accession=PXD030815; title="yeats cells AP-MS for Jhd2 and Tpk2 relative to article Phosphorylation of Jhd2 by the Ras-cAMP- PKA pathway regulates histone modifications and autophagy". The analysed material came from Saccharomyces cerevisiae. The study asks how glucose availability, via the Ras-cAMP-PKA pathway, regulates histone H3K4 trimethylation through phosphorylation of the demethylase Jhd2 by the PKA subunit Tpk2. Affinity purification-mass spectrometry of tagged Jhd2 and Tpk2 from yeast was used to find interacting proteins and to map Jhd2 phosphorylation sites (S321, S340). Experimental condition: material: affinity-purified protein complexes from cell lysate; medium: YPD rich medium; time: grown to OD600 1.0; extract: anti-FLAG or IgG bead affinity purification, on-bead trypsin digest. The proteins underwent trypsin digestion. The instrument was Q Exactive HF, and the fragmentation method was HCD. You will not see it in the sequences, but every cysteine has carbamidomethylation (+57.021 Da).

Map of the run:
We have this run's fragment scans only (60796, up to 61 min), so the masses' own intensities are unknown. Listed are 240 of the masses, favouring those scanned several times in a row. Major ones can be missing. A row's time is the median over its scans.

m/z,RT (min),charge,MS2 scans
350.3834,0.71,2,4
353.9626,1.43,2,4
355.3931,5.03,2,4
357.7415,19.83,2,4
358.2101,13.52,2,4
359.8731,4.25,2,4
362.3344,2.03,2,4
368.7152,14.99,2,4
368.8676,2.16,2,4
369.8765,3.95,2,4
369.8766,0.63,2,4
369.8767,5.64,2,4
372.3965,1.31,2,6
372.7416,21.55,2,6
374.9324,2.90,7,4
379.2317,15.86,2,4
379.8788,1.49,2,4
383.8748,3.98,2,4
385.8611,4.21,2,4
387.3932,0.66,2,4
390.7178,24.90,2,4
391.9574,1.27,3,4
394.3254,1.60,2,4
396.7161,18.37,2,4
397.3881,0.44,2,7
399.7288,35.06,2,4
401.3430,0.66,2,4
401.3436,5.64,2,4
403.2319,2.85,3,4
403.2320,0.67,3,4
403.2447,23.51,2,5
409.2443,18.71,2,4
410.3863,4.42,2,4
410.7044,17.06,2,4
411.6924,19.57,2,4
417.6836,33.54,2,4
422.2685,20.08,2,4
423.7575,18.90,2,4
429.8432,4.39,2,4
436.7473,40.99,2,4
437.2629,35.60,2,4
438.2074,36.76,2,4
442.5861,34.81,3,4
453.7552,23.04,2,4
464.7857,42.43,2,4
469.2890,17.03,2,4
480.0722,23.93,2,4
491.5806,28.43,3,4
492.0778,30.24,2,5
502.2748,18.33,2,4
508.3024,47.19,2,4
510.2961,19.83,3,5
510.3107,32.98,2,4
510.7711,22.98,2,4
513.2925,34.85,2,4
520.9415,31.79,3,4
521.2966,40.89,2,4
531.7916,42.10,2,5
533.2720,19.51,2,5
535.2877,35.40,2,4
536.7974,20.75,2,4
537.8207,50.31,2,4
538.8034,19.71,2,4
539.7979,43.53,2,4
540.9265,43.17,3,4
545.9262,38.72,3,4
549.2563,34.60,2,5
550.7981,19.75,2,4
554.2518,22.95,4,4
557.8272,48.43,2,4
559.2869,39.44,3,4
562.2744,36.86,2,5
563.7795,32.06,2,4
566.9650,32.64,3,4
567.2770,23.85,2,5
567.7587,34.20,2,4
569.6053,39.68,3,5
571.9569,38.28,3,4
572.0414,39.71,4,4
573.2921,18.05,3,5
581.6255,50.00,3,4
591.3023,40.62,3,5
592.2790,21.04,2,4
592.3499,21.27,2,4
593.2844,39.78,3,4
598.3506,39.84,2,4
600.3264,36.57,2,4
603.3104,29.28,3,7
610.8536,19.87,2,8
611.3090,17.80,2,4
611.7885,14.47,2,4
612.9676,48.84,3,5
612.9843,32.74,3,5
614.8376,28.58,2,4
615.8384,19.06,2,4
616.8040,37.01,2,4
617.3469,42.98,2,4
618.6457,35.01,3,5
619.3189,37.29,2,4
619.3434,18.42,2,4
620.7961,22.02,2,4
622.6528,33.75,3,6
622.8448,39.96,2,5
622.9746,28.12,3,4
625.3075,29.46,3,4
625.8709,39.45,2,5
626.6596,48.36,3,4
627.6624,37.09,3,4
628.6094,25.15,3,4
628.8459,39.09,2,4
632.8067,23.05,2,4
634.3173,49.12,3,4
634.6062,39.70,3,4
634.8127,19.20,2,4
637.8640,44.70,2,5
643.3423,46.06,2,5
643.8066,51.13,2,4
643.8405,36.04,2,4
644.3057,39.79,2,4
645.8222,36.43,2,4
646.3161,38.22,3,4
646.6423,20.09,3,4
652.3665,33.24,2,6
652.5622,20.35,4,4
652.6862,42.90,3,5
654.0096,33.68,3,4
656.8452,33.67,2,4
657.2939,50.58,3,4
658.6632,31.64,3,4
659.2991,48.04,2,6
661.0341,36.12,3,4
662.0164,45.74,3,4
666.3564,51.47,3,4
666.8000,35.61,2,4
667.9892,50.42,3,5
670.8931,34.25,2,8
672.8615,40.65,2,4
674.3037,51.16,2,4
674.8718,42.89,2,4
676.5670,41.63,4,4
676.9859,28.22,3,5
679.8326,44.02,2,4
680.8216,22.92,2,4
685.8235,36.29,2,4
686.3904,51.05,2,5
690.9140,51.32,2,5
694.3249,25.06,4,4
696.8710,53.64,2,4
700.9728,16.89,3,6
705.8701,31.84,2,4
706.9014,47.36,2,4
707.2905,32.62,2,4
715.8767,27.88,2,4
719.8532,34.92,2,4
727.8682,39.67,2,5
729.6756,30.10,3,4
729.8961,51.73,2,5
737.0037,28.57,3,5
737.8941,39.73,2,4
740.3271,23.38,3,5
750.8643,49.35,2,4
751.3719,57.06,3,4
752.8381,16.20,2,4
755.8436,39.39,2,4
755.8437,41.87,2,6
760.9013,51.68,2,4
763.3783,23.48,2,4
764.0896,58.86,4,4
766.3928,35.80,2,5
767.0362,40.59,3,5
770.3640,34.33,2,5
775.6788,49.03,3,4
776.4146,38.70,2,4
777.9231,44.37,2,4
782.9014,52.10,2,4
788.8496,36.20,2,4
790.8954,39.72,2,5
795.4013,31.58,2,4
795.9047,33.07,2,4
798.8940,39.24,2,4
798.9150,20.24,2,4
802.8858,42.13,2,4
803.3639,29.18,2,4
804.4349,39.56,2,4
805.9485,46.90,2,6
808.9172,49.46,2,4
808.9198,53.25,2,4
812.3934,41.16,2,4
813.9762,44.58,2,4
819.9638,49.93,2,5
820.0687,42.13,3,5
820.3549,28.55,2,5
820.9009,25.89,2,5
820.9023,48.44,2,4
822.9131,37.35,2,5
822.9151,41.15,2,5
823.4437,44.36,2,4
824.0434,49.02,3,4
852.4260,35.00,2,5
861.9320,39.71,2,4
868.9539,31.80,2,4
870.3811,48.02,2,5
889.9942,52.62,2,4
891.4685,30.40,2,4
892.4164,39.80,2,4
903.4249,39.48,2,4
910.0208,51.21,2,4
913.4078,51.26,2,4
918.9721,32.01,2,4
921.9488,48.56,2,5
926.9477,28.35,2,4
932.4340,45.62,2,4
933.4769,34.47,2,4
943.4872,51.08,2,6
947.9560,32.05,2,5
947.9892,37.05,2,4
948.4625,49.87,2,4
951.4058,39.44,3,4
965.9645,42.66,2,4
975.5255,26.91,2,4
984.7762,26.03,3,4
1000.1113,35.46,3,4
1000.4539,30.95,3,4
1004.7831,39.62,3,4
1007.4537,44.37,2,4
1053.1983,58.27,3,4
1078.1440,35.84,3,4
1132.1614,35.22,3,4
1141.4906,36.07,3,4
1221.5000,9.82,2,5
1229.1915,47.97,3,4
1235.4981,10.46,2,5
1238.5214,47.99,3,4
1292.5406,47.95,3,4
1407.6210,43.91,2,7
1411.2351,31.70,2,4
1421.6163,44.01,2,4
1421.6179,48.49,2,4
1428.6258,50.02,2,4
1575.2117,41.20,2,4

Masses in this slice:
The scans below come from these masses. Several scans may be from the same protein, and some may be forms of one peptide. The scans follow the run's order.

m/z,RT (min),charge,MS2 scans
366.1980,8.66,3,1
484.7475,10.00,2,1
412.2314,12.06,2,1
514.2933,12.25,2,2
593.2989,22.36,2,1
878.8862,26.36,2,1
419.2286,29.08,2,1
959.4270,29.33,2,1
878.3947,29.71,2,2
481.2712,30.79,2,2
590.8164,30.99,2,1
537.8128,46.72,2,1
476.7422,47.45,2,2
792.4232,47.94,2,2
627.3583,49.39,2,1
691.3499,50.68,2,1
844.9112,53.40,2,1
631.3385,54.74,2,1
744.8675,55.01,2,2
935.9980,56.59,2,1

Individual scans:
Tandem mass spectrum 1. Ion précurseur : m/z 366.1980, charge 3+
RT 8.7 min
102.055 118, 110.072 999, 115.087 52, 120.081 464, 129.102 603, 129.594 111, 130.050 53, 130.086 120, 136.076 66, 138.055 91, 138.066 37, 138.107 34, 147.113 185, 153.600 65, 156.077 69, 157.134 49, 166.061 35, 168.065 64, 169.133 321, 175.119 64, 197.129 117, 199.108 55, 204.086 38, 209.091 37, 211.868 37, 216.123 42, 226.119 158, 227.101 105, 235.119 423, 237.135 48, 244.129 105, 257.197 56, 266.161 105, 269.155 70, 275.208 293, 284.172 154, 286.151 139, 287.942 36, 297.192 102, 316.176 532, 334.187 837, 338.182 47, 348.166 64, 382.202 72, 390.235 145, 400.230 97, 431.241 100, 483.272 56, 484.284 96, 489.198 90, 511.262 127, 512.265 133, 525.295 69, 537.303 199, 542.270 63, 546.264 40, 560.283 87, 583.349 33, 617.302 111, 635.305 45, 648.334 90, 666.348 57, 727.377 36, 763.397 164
Assigned peaks: y1 at 147.113 | y2 at 275.208 | y2++ at 138.107 | y3 at 390.235 | y4 at 537.303 | y4++ at 269.155 | y5 at 666.348 | y6 at 763.397 | y6++ at 382.202 | b2 at 235.119 | b3 at 334.187 | b4 at 431.241 | b4++ at 216.123 | b5 at 560.283 | y1-H2O at 129.102 | y1-NH3 at 130.086 | y2-H2O at 257.197 | y2-NH3++ at 129.594 | y5-H2O at 648.334 | b3-H2O at 316.176 | b5-H2O at 542.270 | internal PV-CO at 169.133 | internal PV at 197.129 | internal PE-CO at 199.108 | internal PE-H2O at 209.091 | internal PE at 227.101 | internal DK at 244.129 | internal PEFD at 489.198 | imm(E) at 102.055 | imm(H) at 110.072 | imm(F) at 120.081
Leading candidate: HPVPEFDKK, probability 99%

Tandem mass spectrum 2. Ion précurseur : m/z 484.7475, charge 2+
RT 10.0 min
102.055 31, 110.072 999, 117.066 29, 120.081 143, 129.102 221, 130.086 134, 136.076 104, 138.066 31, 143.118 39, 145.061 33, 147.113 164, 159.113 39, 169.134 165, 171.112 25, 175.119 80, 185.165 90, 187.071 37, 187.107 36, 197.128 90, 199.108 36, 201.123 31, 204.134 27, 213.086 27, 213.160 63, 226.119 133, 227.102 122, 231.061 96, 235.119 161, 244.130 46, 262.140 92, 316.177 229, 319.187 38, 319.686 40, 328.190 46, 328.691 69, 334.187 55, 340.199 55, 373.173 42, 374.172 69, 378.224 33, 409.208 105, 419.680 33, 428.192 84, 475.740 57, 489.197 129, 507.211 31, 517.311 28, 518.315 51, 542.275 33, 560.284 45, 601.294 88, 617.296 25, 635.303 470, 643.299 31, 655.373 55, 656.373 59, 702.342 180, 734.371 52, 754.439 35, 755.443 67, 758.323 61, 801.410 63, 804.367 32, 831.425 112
Relative to scan 1, this peptide measures about 128.09 Da lighter. Shared peaks include scan 1's b2, b3, b5 and y1. Moved by the same mass: that scan's y3 to 262.140 (y2 here), y4 to 409.208 (y3 here), y6 to 635.303 (y5 here).
Assigned peaks: y1 at 147.113 | y2 at 262.140 | y3 at 409.208 | y5 at 635.303 | y6 at 734.371 | y7 at 831.425 | b2 at 235.119 | b3 at 334.187 | b5 at 560.284 | y1-H2O at 129.102 | y1-NH3 at 130.086 | y2-H2O at 244.130 | y5-H2O at 617.296 | b3-H2O at 316.177 | b5-H2O at 542.275 | b7-H2O at 804.367 | p-H2O++ at 475.740 | internal PV-CO at 169.134 | internal PV at 197.128 | internal PE-CO at 199.108 | internal PE at 227.102 | internal PEF at 374.172 | internal PEFD at 489.197 | imm(E) at 102.055 | imm(H) at 110.072 | imm(F) at 120.081
Leading candidate: HPVPEFDK, probability 99%

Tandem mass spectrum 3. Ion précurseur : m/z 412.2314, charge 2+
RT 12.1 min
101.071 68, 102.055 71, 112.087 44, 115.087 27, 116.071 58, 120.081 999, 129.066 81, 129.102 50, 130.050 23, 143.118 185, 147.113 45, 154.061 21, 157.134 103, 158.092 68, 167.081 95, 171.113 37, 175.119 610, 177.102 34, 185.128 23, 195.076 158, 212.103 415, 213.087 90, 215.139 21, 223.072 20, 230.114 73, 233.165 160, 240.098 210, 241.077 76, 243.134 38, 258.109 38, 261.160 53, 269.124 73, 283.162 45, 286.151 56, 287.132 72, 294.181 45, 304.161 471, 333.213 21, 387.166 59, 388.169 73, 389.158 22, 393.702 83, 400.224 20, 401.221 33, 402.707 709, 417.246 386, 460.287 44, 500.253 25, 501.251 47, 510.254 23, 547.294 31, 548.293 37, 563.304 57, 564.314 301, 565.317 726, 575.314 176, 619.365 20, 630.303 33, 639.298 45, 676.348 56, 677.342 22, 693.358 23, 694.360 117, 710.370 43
Assigned peaks: nothing assigned
Leading candidate: unassigned

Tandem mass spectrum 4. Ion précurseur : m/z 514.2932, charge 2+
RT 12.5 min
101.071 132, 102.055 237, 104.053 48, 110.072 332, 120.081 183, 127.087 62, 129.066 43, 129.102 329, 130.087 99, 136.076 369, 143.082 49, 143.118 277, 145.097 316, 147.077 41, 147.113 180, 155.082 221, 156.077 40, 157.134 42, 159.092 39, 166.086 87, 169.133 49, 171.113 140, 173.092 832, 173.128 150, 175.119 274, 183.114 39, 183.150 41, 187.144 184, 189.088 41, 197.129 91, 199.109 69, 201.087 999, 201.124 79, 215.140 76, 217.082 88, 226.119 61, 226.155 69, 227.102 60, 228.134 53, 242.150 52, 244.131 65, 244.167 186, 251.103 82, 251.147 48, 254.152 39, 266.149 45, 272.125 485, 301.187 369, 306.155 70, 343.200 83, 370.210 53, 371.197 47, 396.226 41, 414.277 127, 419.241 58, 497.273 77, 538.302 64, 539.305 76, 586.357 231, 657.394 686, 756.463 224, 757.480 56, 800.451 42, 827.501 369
Assigned peaks: y1 at 147.113 | y2 at 244.167 | y3 at 301.187 | y4 at 414.277 | y6 at 586.357 | y7 at 657.394 | y8 at 756.463 | y9 at 827.501 | b2 at 201.087 | b3 at 272.125 | b4 at 371.197 | y1-H2O at 129.102 | y1-NH3 at 130.087 | y2-H2O at 226.155 | a2 at 173.092 | a3 at 244.131 | a4 at 343.200 | internal GP-CO at 127.087 | internal AA at 143.082 | internal AV-CO at 143.118 | internal GP at 155.082 | internal AV at 171.113 | internal TL-CO at 187.144 | internal TL-H2O at 197.129 | internal TL at 215.140 | internal AVA at 242.150 | imm(E) at 102.055
Leading candidate: AEAVAATLGPK, probability 99%

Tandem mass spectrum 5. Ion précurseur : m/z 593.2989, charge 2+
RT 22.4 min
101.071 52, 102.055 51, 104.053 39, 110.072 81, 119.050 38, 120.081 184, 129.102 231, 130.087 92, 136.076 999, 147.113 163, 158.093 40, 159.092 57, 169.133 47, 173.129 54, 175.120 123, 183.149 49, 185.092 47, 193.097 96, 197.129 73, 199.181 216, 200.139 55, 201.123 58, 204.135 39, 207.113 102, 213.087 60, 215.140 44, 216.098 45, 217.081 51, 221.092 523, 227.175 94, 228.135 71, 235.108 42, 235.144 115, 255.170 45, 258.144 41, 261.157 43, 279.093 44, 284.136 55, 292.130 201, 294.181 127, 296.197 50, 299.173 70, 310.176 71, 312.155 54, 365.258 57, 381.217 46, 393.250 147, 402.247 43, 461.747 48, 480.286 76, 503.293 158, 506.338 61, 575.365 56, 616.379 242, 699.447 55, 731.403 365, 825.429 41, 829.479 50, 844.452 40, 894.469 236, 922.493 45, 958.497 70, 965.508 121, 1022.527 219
Assigned peaks: y1 at 175.120 | y3 at 402.247 | y4 at 503.293 | y5 at 616.379 | y6 at 731.403 | y7 at 894.469 | y8 at 965.508 | y9 at 1022.527 | b2 at 221.092 | b3 at 292.130 | y1-NH3 at 158.093 | a2 at 193.097 | internal LT-H2O at 197.129 | internal QV-CO at 200.139 | internal AY-CO at 207.113 | internal LT at 215.140 | internal QV at 228.135 | internal AY at 235.108 | imm(Q) at 101.071 | imm(Y) at 136.076
Leading candidate: YGAYDLTQVR, probability 99%

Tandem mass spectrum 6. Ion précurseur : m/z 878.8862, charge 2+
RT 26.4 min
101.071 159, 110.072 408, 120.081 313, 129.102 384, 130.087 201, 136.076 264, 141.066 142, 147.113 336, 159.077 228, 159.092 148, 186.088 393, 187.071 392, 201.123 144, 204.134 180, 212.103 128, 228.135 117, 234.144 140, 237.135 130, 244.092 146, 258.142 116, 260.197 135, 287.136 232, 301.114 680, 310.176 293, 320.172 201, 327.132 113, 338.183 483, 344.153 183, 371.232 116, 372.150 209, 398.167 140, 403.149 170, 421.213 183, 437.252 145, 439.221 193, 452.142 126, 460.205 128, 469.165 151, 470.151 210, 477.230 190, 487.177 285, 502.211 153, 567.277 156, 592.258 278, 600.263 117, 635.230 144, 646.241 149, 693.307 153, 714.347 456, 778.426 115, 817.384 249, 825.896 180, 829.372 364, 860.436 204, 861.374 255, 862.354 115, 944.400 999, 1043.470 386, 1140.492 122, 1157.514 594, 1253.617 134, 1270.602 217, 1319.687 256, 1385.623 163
Assigned peaks: y1 at 147.113 | y2 at 310.176 | y3 at 439.221 | y4 at 567.277 | y5 at 714.347 | y6 at 829.372 | y7 at 944.400 | y8 at 1043.470 | y9 at 1157.514 | y10 at 1270.602 | y11 at 1385.623 | b2 at 187.071 | b3 at 301.114 | b4 at 372.150 | b5 at 487.177 | b6 at 600.263 | y1-H2O at 129.102 | y1-NH3 at 130.087 | y3-H2O at 421.213 | y9-NH3 at 1140.492 | b5-H2O at 469.165 | b5-NH3 at 470.151 | a2 at 159.077 | internal NA at 186.088 | internal IN at 228.135 | internal EN at 244.092 | imm(Q) at 101.071 | imm(F) at 120.081 | imm(Y) at 136.076
Leading candidate: GENADINVN[+0.9840]DFQEYK, probability 99%

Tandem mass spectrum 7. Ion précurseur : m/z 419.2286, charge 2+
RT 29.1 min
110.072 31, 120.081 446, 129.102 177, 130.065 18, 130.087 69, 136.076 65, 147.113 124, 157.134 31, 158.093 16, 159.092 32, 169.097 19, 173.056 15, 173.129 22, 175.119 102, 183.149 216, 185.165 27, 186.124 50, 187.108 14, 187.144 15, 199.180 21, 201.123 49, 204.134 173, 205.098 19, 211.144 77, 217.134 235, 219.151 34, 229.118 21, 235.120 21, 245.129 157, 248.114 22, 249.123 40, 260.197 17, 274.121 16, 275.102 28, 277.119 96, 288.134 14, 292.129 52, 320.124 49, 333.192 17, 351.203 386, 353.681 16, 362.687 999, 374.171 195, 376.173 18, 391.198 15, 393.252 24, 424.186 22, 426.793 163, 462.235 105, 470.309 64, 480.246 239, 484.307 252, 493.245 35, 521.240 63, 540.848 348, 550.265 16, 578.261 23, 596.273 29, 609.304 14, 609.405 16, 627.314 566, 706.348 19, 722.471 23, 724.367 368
Assigned peaks: y1 at 147.113 | y2 at 204.134 | y3 at 351.203 | y4 at 480.246 | y5 at 627.314 | y6 at 724.367 | y6++ at 362.687 | b2 at 211.144 | y1-H2O at 129.102 | y1-NH3 at 130.087 | y2-H2O at 186.124 | y2-NH3 at 187.108 | y3-H2O at 333.192 | y4-H2O at 462.235 | y5-H2O at 609.304 | y6-H2O++ at 353.681 | a2 at 183.149 | internal FG at 205.098 | internal PF-CO at 217.134 | internal PF at 245.129 | internal FE-CO at 249.123 | internal FE at 277.119 | internal PFE at 374.171 | internal FEF at 424.186 | internal PFEF at 521.240 | internal PFEFG at 578.261 | imm(F) at 120.081
Leading candidate: LPFEFGK, probability 99%

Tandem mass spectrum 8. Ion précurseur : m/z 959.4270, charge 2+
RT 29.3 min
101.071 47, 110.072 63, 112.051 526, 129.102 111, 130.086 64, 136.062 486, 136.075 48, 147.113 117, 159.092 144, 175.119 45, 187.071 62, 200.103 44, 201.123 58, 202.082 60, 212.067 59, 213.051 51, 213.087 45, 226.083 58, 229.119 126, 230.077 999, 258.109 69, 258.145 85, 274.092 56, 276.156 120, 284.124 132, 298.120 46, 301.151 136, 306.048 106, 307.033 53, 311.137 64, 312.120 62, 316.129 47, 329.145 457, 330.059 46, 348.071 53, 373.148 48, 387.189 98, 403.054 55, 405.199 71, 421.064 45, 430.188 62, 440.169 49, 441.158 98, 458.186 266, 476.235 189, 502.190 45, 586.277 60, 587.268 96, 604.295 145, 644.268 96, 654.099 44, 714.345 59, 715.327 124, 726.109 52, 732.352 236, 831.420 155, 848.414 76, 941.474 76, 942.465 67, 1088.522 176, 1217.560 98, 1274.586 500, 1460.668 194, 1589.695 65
Assigned peaks: y1 at 147.113 | y2 at 276.156 | y3 at 405.199 | y4 at 476.235 | y5 at 604.295 | y6 at 732.352 | y7 at 831.420 | y9 at 1088.522 | y10 at 1217.560 | y11 at 1274.586 | y12 at 1460.668 | y13 at 1589.695 | b2 at 230.077 | b3 at 329.145 | b4 at 458.186 | b5 at 644.268 | y1-H2O at 129.102 | y1-NH3 at 130.086 | y2-H2O at 258.145 | y3-H2O at 387.189 | y5-NH3 at 587.268 | y6-H2O at 714.345 | y6-NH3 at 715.327 | y8-H2O at 941.474 | b2-H2O at 212.067 | b2-NH3 at 213.051 | b3-H2O at 311.137 | b3-NH3 at 312.120 | b4-NH3 at 441.158 | a2 at 202.082 | a3 at 301.151 | internal GE at 187.071 | internal QA at 200.103 | internal VE-CO at 201.123 | internal VE at 229.119 | internal EQ at 258.109 | internal EW-H2O at 298.120 | internal EW at 316.129 | internal EWG at 373.148 | internal EWGE at 502.190 | imm(Q) at 101.071 | imm(W) at 159.092
Leading candidate: DNVEWGEEQVQQAEEK, probability 99%

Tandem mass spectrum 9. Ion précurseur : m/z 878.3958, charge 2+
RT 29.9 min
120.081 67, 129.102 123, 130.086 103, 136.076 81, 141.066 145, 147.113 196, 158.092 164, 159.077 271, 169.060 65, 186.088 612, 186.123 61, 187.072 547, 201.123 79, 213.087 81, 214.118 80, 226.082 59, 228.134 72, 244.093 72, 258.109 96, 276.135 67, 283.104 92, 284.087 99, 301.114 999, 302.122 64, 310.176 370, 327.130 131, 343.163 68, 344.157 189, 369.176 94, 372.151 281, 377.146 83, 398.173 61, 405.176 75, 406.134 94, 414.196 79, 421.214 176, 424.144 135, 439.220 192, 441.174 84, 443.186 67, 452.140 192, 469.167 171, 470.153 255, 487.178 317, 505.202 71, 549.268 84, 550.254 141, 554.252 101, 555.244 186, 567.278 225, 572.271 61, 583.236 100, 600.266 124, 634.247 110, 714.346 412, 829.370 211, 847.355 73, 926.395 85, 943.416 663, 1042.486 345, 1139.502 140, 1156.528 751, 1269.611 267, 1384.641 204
Compared with scan 6, the neutral mass is about 0.98 Da lighter. The peaks in common include that scan's b5, b6, y1, y2, y3, y4, y5 and y6. Shifted by that mass: scan 6's y7 to 943.416, y8 to 1042.486, y9 to 1156.528, y10 to 1269.611, y11 to 1384.641.
Assigned peaks: y1 at 147.113 | y2 at 310.176 | y3 at 439.220 | y4 at 567.278 | y5 at 714.346 | y6 at 829.370 | y7 at 943.416 | y8 at 1042.486 | y9 at 1156.528 | y10 at 1269.611 | y11 at 1384.641 | b2 at 187.072 | b3 at 301.114 | b4 at 372.151 | b5 at 487.178 | b6 at 600.266 | y1-H2O at 129.102 | y1-NH3 at 130.086 | y4-H2O at 549.268 | y4-NH3 at 550.254 | y7-NH3 at 926.395 | y9-NH3 at 1139.502 | b2-H2O at 169.060 | b3-H2O at 283.104 | b3-NH3 at 284.087 | b5-H2O at 469.167 | b5-NH3 at 470.153 | b6-NH3 at 583.236 | a2 at 159.077 | a4 at 344.157 | a6 at 572.271 | internal NA-CO at 158.092 | internal NA at 186.088 | internal NV-CO at 186.123 | internal NV at 214.118 | internal EN-H2O at 226.082 | internal IN at 228.134 | internal EN at 244.093 | internal QE at 258.109 | internal FQ at 276.135 | internal DIN at 343.163 | internal NDF at 377.146 | internal FQE at 405.176 | internal NADI at 414.196 | internal NVND at 443.186 | internal NDFQ at 505.202 | imm(F) at 120.081 | imm(Y) at 136.076
Leading candidate: GENADINVNDFQEYK, probability 99%

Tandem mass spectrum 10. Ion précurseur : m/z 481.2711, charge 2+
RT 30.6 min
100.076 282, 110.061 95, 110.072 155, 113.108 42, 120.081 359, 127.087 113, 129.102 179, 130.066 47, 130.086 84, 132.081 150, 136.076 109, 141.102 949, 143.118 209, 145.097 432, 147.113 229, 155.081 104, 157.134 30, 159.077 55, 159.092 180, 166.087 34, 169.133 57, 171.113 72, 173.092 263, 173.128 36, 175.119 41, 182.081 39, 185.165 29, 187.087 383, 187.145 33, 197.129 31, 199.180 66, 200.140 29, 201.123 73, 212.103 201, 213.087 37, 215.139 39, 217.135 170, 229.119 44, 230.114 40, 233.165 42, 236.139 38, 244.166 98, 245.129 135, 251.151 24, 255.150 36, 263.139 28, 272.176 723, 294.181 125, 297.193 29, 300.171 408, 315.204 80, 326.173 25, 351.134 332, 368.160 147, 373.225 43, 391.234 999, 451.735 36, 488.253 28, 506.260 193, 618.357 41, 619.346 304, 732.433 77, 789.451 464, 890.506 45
Assigned peaks: y1 at 147.113 | y2 at 294.181 | y3 at 391.234 | y4 at 506.260 | y5 at 619.346 | y6 at 732.433 | y7 at 789.451 | y8 at 890.506 | b2 at 173.092 | b3 at 230.114 | y1-H2O at 129.102 | y1-NH3 at 130.086 | y3-H2O at 373.225 | y4-H2O at 488.253 | b2-H2O at 155.081 | b3-H2O at 212.103 | a2 at 145.097 | internal IDP at 326.173 | imm(F) at 120.081
Leading candidate: ATGIIDPFK, probability 99%

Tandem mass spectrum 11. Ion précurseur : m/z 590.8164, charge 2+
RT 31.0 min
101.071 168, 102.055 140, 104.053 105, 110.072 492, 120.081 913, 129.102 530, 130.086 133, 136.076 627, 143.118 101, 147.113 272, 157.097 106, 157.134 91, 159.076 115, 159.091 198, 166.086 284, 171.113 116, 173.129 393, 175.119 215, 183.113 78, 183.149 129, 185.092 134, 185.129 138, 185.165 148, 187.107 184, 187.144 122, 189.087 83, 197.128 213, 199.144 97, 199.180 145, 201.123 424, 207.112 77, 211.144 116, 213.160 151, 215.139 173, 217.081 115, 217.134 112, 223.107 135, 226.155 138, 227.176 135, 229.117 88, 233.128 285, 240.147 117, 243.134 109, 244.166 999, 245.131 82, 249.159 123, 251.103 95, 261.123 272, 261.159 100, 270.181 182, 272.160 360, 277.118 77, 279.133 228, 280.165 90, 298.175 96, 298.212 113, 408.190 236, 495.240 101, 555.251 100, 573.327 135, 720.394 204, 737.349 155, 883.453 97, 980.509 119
Assigned peaks: y1 at 147.113 | y2 at 244.166 | y5 at 573.327 | y6 at 720.394 | y7 at 883.453 | y8 at 980.509 | b2 at 201.123 | b3 at 298.175 | y1-H2O at 129.102 | y1-NH3 at 130.086 | y2-H2O at 226.155 | b2-H2O at 183.113 | b3-H2O at 280.165 | a2 at 173.129 | a3 at 270.181 | internal PYF at 408.190 | internal PYFITD at 737.349 | imm(F) at 120.081 | imm(Y) at 136.076
Leading candidate: ISPYFITDPK, probability 99%

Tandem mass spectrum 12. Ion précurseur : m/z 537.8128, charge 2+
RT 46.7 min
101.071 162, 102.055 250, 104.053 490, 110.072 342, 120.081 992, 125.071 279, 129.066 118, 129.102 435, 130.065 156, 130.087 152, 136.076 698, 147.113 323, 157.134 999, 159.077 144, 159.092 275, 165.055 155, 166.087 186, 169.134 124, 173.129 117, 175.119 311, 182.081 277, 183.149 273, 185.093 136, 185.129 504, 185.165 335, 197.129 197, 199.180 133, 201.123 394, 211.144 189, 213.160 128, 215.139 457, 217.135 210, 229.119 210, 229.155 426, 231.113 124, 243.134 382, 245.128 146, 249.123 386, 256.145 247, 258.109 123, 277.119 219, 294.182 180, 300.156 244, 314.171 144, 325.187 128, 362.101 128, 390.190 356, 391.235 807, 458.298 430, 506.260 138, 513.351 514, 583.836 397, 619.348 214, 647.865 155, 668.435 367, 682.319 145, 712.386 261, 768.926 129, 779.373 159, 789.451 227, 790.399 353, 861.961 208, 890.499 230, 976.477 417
Against scan 10, this peptide measures about 113.08 Da heavier. Recurring here: that scan's y1, y2, y3, y4, y5, y7 and y8.
Assigned peaks: y1 at 147.113 | y2 at 294.182 | y3 at 391.235 | y4 at 506.260 | y5 at 619.348 | y7 at 789.451 | y8 at 890.499 | b2 at 185.129 | y1-H2O at 129.102 | y1-NH3 at 130.087 | b4-H2O at 325.187 | a2 at 157.134 | imm(F) at 120.081
Leading candidate: LATGIIDPFK, probability 99%

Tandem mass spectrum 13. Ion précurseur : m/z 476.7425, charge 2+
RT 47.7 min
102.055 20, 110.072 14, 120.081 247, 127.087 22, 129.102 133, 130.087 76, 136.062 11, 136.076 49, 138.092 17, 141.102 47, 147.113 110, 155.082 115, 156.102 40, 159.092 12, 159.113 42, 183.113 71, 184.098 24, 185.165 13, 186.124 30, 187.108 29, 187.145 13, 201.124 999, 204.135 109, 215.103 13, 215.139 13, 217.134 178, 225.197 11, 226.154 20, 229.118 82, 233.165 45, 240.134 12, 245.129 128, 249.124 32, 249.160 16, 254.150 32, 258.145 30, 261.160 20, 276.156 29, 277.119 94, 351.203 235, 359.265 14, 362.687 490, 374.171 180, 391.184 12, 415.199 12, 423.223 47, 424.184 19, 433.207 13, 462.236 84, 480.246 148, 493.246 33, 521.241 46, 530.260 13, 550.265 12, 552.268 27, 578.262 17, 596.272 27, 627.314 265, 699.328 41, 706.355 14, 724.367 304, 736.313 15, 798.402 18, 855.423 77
Relative to scan 7, the neutral mass is about 115.03 Da heavier. Shared peaks include scan 7's y1, y2, y3, y4, y5, y6 and y6++.
Assigned peaks: y1 at 147.113 | y2 at 204.135 | y3 at 351.203 | y4 at 480.246 | y5 at 627.314 | y6 at 724.367 | y6++ at 362.687 | b2 at 229.118 | y1-H2O at 129.102 | y1-NH3 at 130.087 | y2-H2O at 186.124 | y2-NH3 at 187.108 | y4-H2O at 462.236 | y6-H2O at 706.355 | a2 at 201.124 | internal PF-CO at 217.134 | internal PF at 245.129 | internal FE-CO at 249.124 | internal FE at 277.119 | internal PFE at 374.171 | internal FEF at 424.184 | internal PFEF at 521.241 | internal PFEFG at 578.262 | imm(E) at 102.055 | imm(F) at 120.081
Leading candidate: DLPFEFGK, probability 99%

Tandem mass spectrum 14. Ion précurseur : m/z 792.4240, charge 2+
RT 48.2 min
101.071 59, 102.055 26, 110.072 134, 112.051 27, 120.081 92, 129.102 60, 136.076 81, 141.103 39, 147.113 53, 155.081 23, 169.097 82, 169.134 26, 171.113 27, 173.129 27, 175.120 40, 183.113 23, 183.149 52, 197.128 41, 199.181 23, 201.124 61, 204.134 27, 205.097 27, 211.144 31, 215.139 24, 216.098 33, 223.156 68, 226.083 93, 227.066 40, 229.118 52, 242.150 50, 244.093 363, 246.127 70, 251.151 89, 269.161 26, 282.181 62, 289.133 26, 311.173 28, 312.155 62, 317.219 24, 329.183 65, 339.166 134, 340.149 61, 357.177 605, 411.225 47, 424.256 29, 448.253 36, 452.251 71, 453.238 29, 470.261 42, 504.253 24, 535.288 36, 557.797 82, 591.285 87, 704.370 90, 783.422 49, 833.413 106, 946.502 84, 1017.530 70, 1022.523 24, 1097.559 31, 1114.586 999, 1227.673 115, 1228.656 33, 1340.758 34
Assigned peaks: y1 at 175.120 | y4 at 504.253 | y5 at 591.285 | y6 at 704.370 | y7 at 833.413 | y8 at 946.502 | y9 at 1017.530 | y10 at 1114.586 | y10++ at 557.797 | y11 at 1227.673 | y12 at 1340.758 | b2 at 244.093 | b3 at 357.177 | b4 at 470.261 | y10-NH3 at 1097.559 | b2-H2O at 226.083 | b2-NH3 at 227.066 | b3-H2O at 339.166 | b3-NH3 at 340.149 | b4-H2O at 452.251 | b4-NH3 at 453.238 | a1 at 101.071 | a2 at 216.098 | a3 at 329.183 | p-H2O++ at 783.422 | internal PA-CO at 141.103 | internal PA at 169.097 | internal IS-CO at 173.129 | internal IS-H2O at 183.113 | internal LP-CO at 183.149 | internal IS at 201.124 | internal LP at 211.144 | internal DI at 229.118 | internal LPA at 282.181 | internal PALE at 411.225 | imm(E) at 102.055
Leading candidate: QDILPALEISNQSR, probability 99%

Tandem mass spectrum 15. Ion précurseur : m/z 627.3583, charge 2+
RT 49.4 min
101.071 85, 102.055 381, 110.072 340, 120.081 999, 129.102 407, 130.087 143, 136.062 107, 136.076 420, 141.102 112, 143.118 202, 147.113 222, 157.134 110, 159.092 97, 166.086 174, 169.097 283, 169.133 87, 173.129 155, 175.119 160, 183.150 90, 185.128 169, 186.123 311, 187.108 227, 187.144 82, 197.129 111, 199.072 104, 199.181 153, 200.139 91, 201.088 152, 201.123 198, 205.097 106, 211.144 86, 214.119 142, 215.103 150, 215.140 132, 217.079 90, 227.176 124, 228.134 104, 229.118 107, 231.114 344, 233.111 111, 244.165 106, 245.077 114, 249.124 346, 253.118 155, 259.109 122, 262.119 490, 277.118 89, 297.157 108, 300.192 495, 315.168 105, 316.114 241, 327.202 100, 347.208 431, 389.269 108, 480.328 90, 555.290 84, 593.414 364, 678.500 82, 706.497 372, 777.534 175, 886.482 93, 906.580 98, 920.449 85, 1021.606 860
Assigned peaks: y2 at 233.111 | b4 at 480.328 | b5 at 593.414 | b6 at 706.497 | b7 at 777.534 | b7++ at 389.269 | b8 at 906.580 | b9 at 1021.606 | y2-H2O at 215.103 | a6 at 678.500 | imm(E) at 102.055
Leading candidate: RPLLIIAEDVD, probability 99%

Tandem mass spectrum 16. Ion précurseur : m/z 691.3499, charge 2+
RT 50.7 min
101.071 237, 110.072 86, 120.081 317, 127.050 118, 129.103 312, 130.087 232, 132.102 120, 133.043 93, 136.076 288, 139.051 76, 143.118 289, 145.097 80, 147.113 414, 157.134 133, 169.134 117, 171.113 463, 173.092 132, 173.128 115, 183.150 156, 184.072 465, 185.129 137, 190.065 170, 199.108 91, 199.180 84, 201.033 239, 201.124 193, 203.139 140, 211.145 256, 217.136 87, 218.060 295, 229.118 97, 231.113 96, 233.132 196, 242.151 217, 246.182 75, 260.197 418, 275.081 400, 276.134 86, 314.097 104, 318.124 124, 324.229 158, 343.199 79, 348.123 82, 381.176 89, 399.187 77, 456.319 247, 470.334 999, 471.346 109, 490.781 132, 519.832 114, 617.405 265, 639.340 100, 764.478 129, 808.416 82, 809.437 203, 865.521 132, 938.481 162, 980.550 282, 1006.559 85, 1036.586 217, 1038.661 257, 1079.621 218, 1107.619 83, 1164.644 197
Assigned peaks: y1 at 147.113 | y2 at 260.197 | y4 at 470.334 | y5 at 617.405 | y6 at 764.478 | y7 at 865.521 | y9 at 1036.586 | y10 at 1107.619 | y11 at 1164.644 | b2 at 218.060 | b3 at 275.081 | y1-H2O at 129.103 | y1-NH3 at 130.087 | a2 at 190.065 | internal PIL at 324.229 | imm(F) at 120.081 | imm(C(cam)) at 133.043
Leading candidate: GCGAGNTFFPILK, probability 99%

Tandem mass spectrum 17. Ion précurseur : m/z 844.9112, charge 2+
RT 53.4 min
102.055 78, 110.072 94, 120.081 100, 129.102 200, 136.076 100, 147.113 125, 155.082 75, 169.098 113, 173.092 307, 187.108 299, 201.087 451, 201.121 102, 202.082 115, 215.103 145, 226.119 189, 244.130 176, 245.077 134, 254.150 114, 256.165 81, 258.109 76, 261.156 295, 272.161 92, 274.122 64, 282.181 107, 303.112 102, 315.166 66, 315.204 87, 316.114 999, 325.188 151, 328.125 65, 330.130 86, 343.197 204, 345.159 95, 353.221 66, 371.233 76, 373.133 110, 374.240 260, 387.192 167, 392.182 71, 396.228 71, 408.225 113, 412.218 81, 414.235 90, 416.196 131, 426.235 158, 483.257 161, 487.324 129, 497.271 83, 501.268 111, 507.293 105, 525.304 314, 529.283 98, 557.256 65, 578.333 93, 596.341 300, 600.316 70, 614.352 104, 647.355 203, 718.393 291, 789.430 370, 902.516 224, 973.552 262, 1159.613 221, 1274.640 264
Assigned peaks: y1 at 147.113 | y2 at 261.156 | y3 at 374.240 | y4 at 487.324 | y5 at 647.355 | y6 at 718.393 | y7 at 789.430 | y8 at 902.516 | y9 at 973.552 | y11 at 1159.613 | y12 at 1274.640 | b2 at 201.087 | b3 at 316.114 | y1-H2O at 129.102 | y2-NH3 at 244.130 | a2 at 173.092 | internal DV-CO at 187.108 | internal DV at 215.103 | internal ED at 245.077 | internal ALA at 256.165 | internal GEA at 258.109 | internal CI at 274.122 | internal AAC at 303.112 | internal DVD at 330.130 | internal ACI at 345.159 | internal DGEA at 373.133 | internal LAAC at 416.196 | imm(E) at 102.055
Leading candidate: AEDVDGEALAACILNK, probability 99%

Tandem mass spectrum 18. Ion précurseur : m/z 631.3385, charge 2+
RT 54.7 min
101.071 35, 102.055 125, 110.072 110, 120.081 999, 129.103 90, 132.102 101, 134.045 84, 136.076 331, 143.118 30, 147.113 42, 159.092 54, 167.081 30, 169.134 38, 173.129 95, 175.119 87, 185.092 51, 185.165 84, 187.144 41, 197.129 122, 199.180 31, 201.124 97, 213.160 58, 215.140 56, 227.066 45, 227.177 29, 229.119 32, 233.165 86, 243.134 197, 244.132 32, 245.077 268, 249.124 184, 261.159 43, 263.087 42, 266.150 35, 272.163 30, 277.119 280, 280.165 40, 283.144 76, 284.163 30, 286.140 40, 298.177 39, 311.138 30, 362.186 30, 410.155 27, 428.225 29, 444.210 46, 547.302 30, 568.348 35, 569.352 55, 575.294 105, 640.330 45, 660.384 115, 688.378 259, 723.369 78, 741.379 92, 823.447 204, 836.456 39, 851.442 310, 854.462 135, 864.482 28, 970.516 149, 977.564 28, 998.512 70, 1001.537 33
Assigned peaks: y1 at 132.102 | b2 at 244.132 | b4 at 444.210 | b6 at 640.330 | b7 at 741.379 | b8 at 854.462 | b9 at 1001.537 | y2-H2O at 243.134 | b7-H2O at 723.369 | b7-H2O++ at 362.186 | b8-H2O at 836.456 | internal PVT-H2O at 280.165 | internal PVT at 298.177 | imm(E) at 102.055 | imm(F) at 120.081
Leading candidate: KDAEPVTIFEI, probability 99%

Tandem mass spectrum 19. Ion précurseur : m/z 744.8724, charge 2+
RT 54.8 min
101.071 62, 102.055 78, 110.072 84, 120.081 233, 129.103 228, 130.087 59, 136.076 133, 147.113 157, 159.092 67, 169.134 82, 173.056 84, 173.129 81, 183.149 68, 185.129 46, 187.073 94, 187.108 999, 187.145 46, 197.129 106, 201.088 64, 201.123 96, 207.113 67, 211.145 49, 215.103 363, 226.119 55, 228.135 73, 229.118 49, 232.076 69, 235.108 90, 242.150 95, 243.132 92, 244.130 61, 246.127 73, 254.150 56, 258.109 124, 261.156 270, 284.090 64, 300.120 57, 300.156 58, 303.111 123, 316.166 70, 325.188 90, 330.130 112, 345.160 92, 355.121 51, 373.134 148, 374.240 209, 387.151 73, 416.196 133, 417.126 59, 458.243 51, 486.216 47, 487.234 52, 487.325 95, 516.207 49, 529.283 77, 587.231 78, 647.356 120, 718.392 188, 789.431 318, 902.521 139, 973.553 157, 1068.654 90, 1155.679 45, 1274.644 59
Compared with scan 17, the neutral mass is about 200.08 Da lighter. Shared peaks include that scan's y3, y4, y5, y6, y7, y8, y9 and y12.
Assigned peaks: y1 at 147.113 | y2 at 261.156 | y3 at 374.240 | y4 at 487.325 | y5 at 647.356 | y6 at 718.392 | y7 at 789.431 | y8 at 902.521 | y9 at 973.553 | y12 at 1274.644 | b2 at 215.103 | b3 at 330.130 | b4 at 387.151 | b6 at 587.231 | y1-H2O at 129.103 | y1-NH3 at 130.087 | y2-NH3 at 244.130 | a2 at 187.108 | internal DG at 173.056 | internal AL at 185.129 | internal GE at 187.073 | internal EA at 201.088 | internal LN at 228.135 | internal AC at 232.076 | internal GEA at 258.109 | internal AAC at 303.111 | internal ACI at 345.160 | internal DGEA at 373.134 | internal LAAC at 416.196 | internal ACIL at 458.243 | imm(E) at 102.055
Leading candidate: DVDGEALAACILNK, probability 99%

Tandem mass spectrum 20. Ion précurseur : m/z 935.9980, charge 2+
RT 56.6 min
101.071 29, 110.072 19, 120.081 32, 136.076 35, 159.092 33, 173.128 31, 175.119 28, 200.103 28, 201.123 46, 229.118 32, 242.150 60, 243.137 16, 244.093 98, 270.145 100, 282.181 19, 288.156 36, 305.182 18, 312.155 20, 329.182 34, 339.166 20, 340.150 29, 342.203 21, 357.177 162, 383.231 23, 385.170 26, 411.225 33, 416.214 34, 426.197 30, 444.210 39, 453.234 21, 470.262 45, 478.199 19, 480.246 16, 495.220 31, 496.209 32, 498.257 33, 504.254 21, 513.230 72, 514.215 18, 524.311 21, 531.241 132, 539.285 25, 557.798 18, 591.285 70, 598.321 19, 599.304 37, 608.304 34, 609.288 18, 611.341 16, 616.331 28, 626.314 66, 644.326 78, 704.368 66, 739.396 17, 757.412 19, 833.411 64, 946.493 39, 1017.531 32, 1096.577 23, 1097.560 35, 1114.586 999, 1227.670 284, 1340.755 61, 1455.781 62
Relative to scan 14, the neutral mass is about 287.15 Da heavier. The peaks in common include that scan's y6, y7, y8, y9, y10, y10++, y11 and y12. Moved by the same mass: that scan's b2 to 531.241 (b5 here), b3 to 644.326 (b6 here), b4 to 757.412 (b7 here).
Assigned peaks: y1 at 175.119 | y4 at 504.254 | y5 at 591.285 | y6 at 704.368 | y7 at 833.411 | y8 at 946.493 | y9 at 1017.531 | y10 at 1114.586 | y10++ at 557.798 | y11 at 1227.670 | y12 at 1340.755 | y13 at 1455.781 | b3 at 288.156 | b4 at 416.214 | b5 at 531.241 | b6 at 644.326 | b7 at 757.412 | y10-H2O at 1096.577 | y10-NH3 at 1097.560 | b3-H2O at 270.145 | b5-H2O at 513.230 | b5-NH3 at 514.215 | b6-H2O at 626.314 | b7-H2O at 739.396 | a6 at 616.331 | internal SI-CO at 173.128 | internal SI at 201.123 | internal DI at 229.118 | internal IQ at 242.150 | internal QD at 244.093 | internal LPA at 282.181 | internal SIQ at 329.182 | internal DIL at 342.203 | internal IQD at 357.177 | internal PALE at 411.225 | internal SIQD at 444.210 | internal IQDI at 470.262 | internal PALEI at 524.311 | internal PALEIS at 611.341 | imm(Q) at 101.071
Leading candidate: SSIQDILPALEISNQSR, probability 99%

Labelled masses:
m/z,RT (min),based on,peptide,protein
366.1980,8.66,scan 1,HPVPEFDKK,ABP140
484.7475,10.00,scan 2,HPVPEFDK,ABP140
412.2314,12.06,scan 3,unknown,-
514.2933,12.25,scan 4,AEAVAATLGPK,HSP60
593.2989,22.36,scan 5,YGAYDLTQVR,ABP140
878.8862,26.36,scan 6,GENADINVN[+0.9840]DFQEYK,ABP140
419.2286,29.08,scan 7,LPFEFGK,ABP140
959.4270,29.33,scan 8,DNVEWGEEQVQQAEEK,ABP140
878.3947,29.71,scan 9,GENADINVNDFQEYK,ABP140
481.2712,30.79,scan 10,ATGIIDPFK,HSP60
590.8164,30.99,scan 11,ISPYFITDPK,HSP60
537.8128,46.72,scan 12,LATGIIDPFK,HSP60
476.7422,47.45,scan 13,DLPFEFGK,ABP140
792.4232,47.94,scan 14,QDILPALEISNQSR,HSP60
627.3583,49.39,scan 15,RPLLIIAEDVD,HSP60
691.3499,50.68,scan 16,GCGAGNTFFPILK,ABP140
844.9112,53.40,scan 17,AEDVDGEALAACILNK,HSP60
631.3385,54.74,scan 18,KDAEPVTIFEI,ABP140
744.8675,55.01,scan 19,DVDGEALAACILNK,HSP60
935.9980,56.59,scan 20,SSIQDILPALEISNQSR,HSP60

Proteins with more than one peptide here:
- Scans 1, 2, 5, 6, 7, 8, 9, 13, 16 and 18: 9 peptides of tRNA(Thr) (cytosine(32)-N(3))-methyltransferase (ABP140, Q08641). These scans cover residues 103-117, 336-343, 359-374, 381-389, 430-453 and 548-557 of its 628 residues.
- Scans 4, 10, 11, 12, 14, 15, 17, 19 and 20: 9 peptides of Heat shock protein 60, mitochondrial (HSP60, P19882). These scans cover residues 45-55, 221-230, 249-287 and 514-523 of its 572 residues.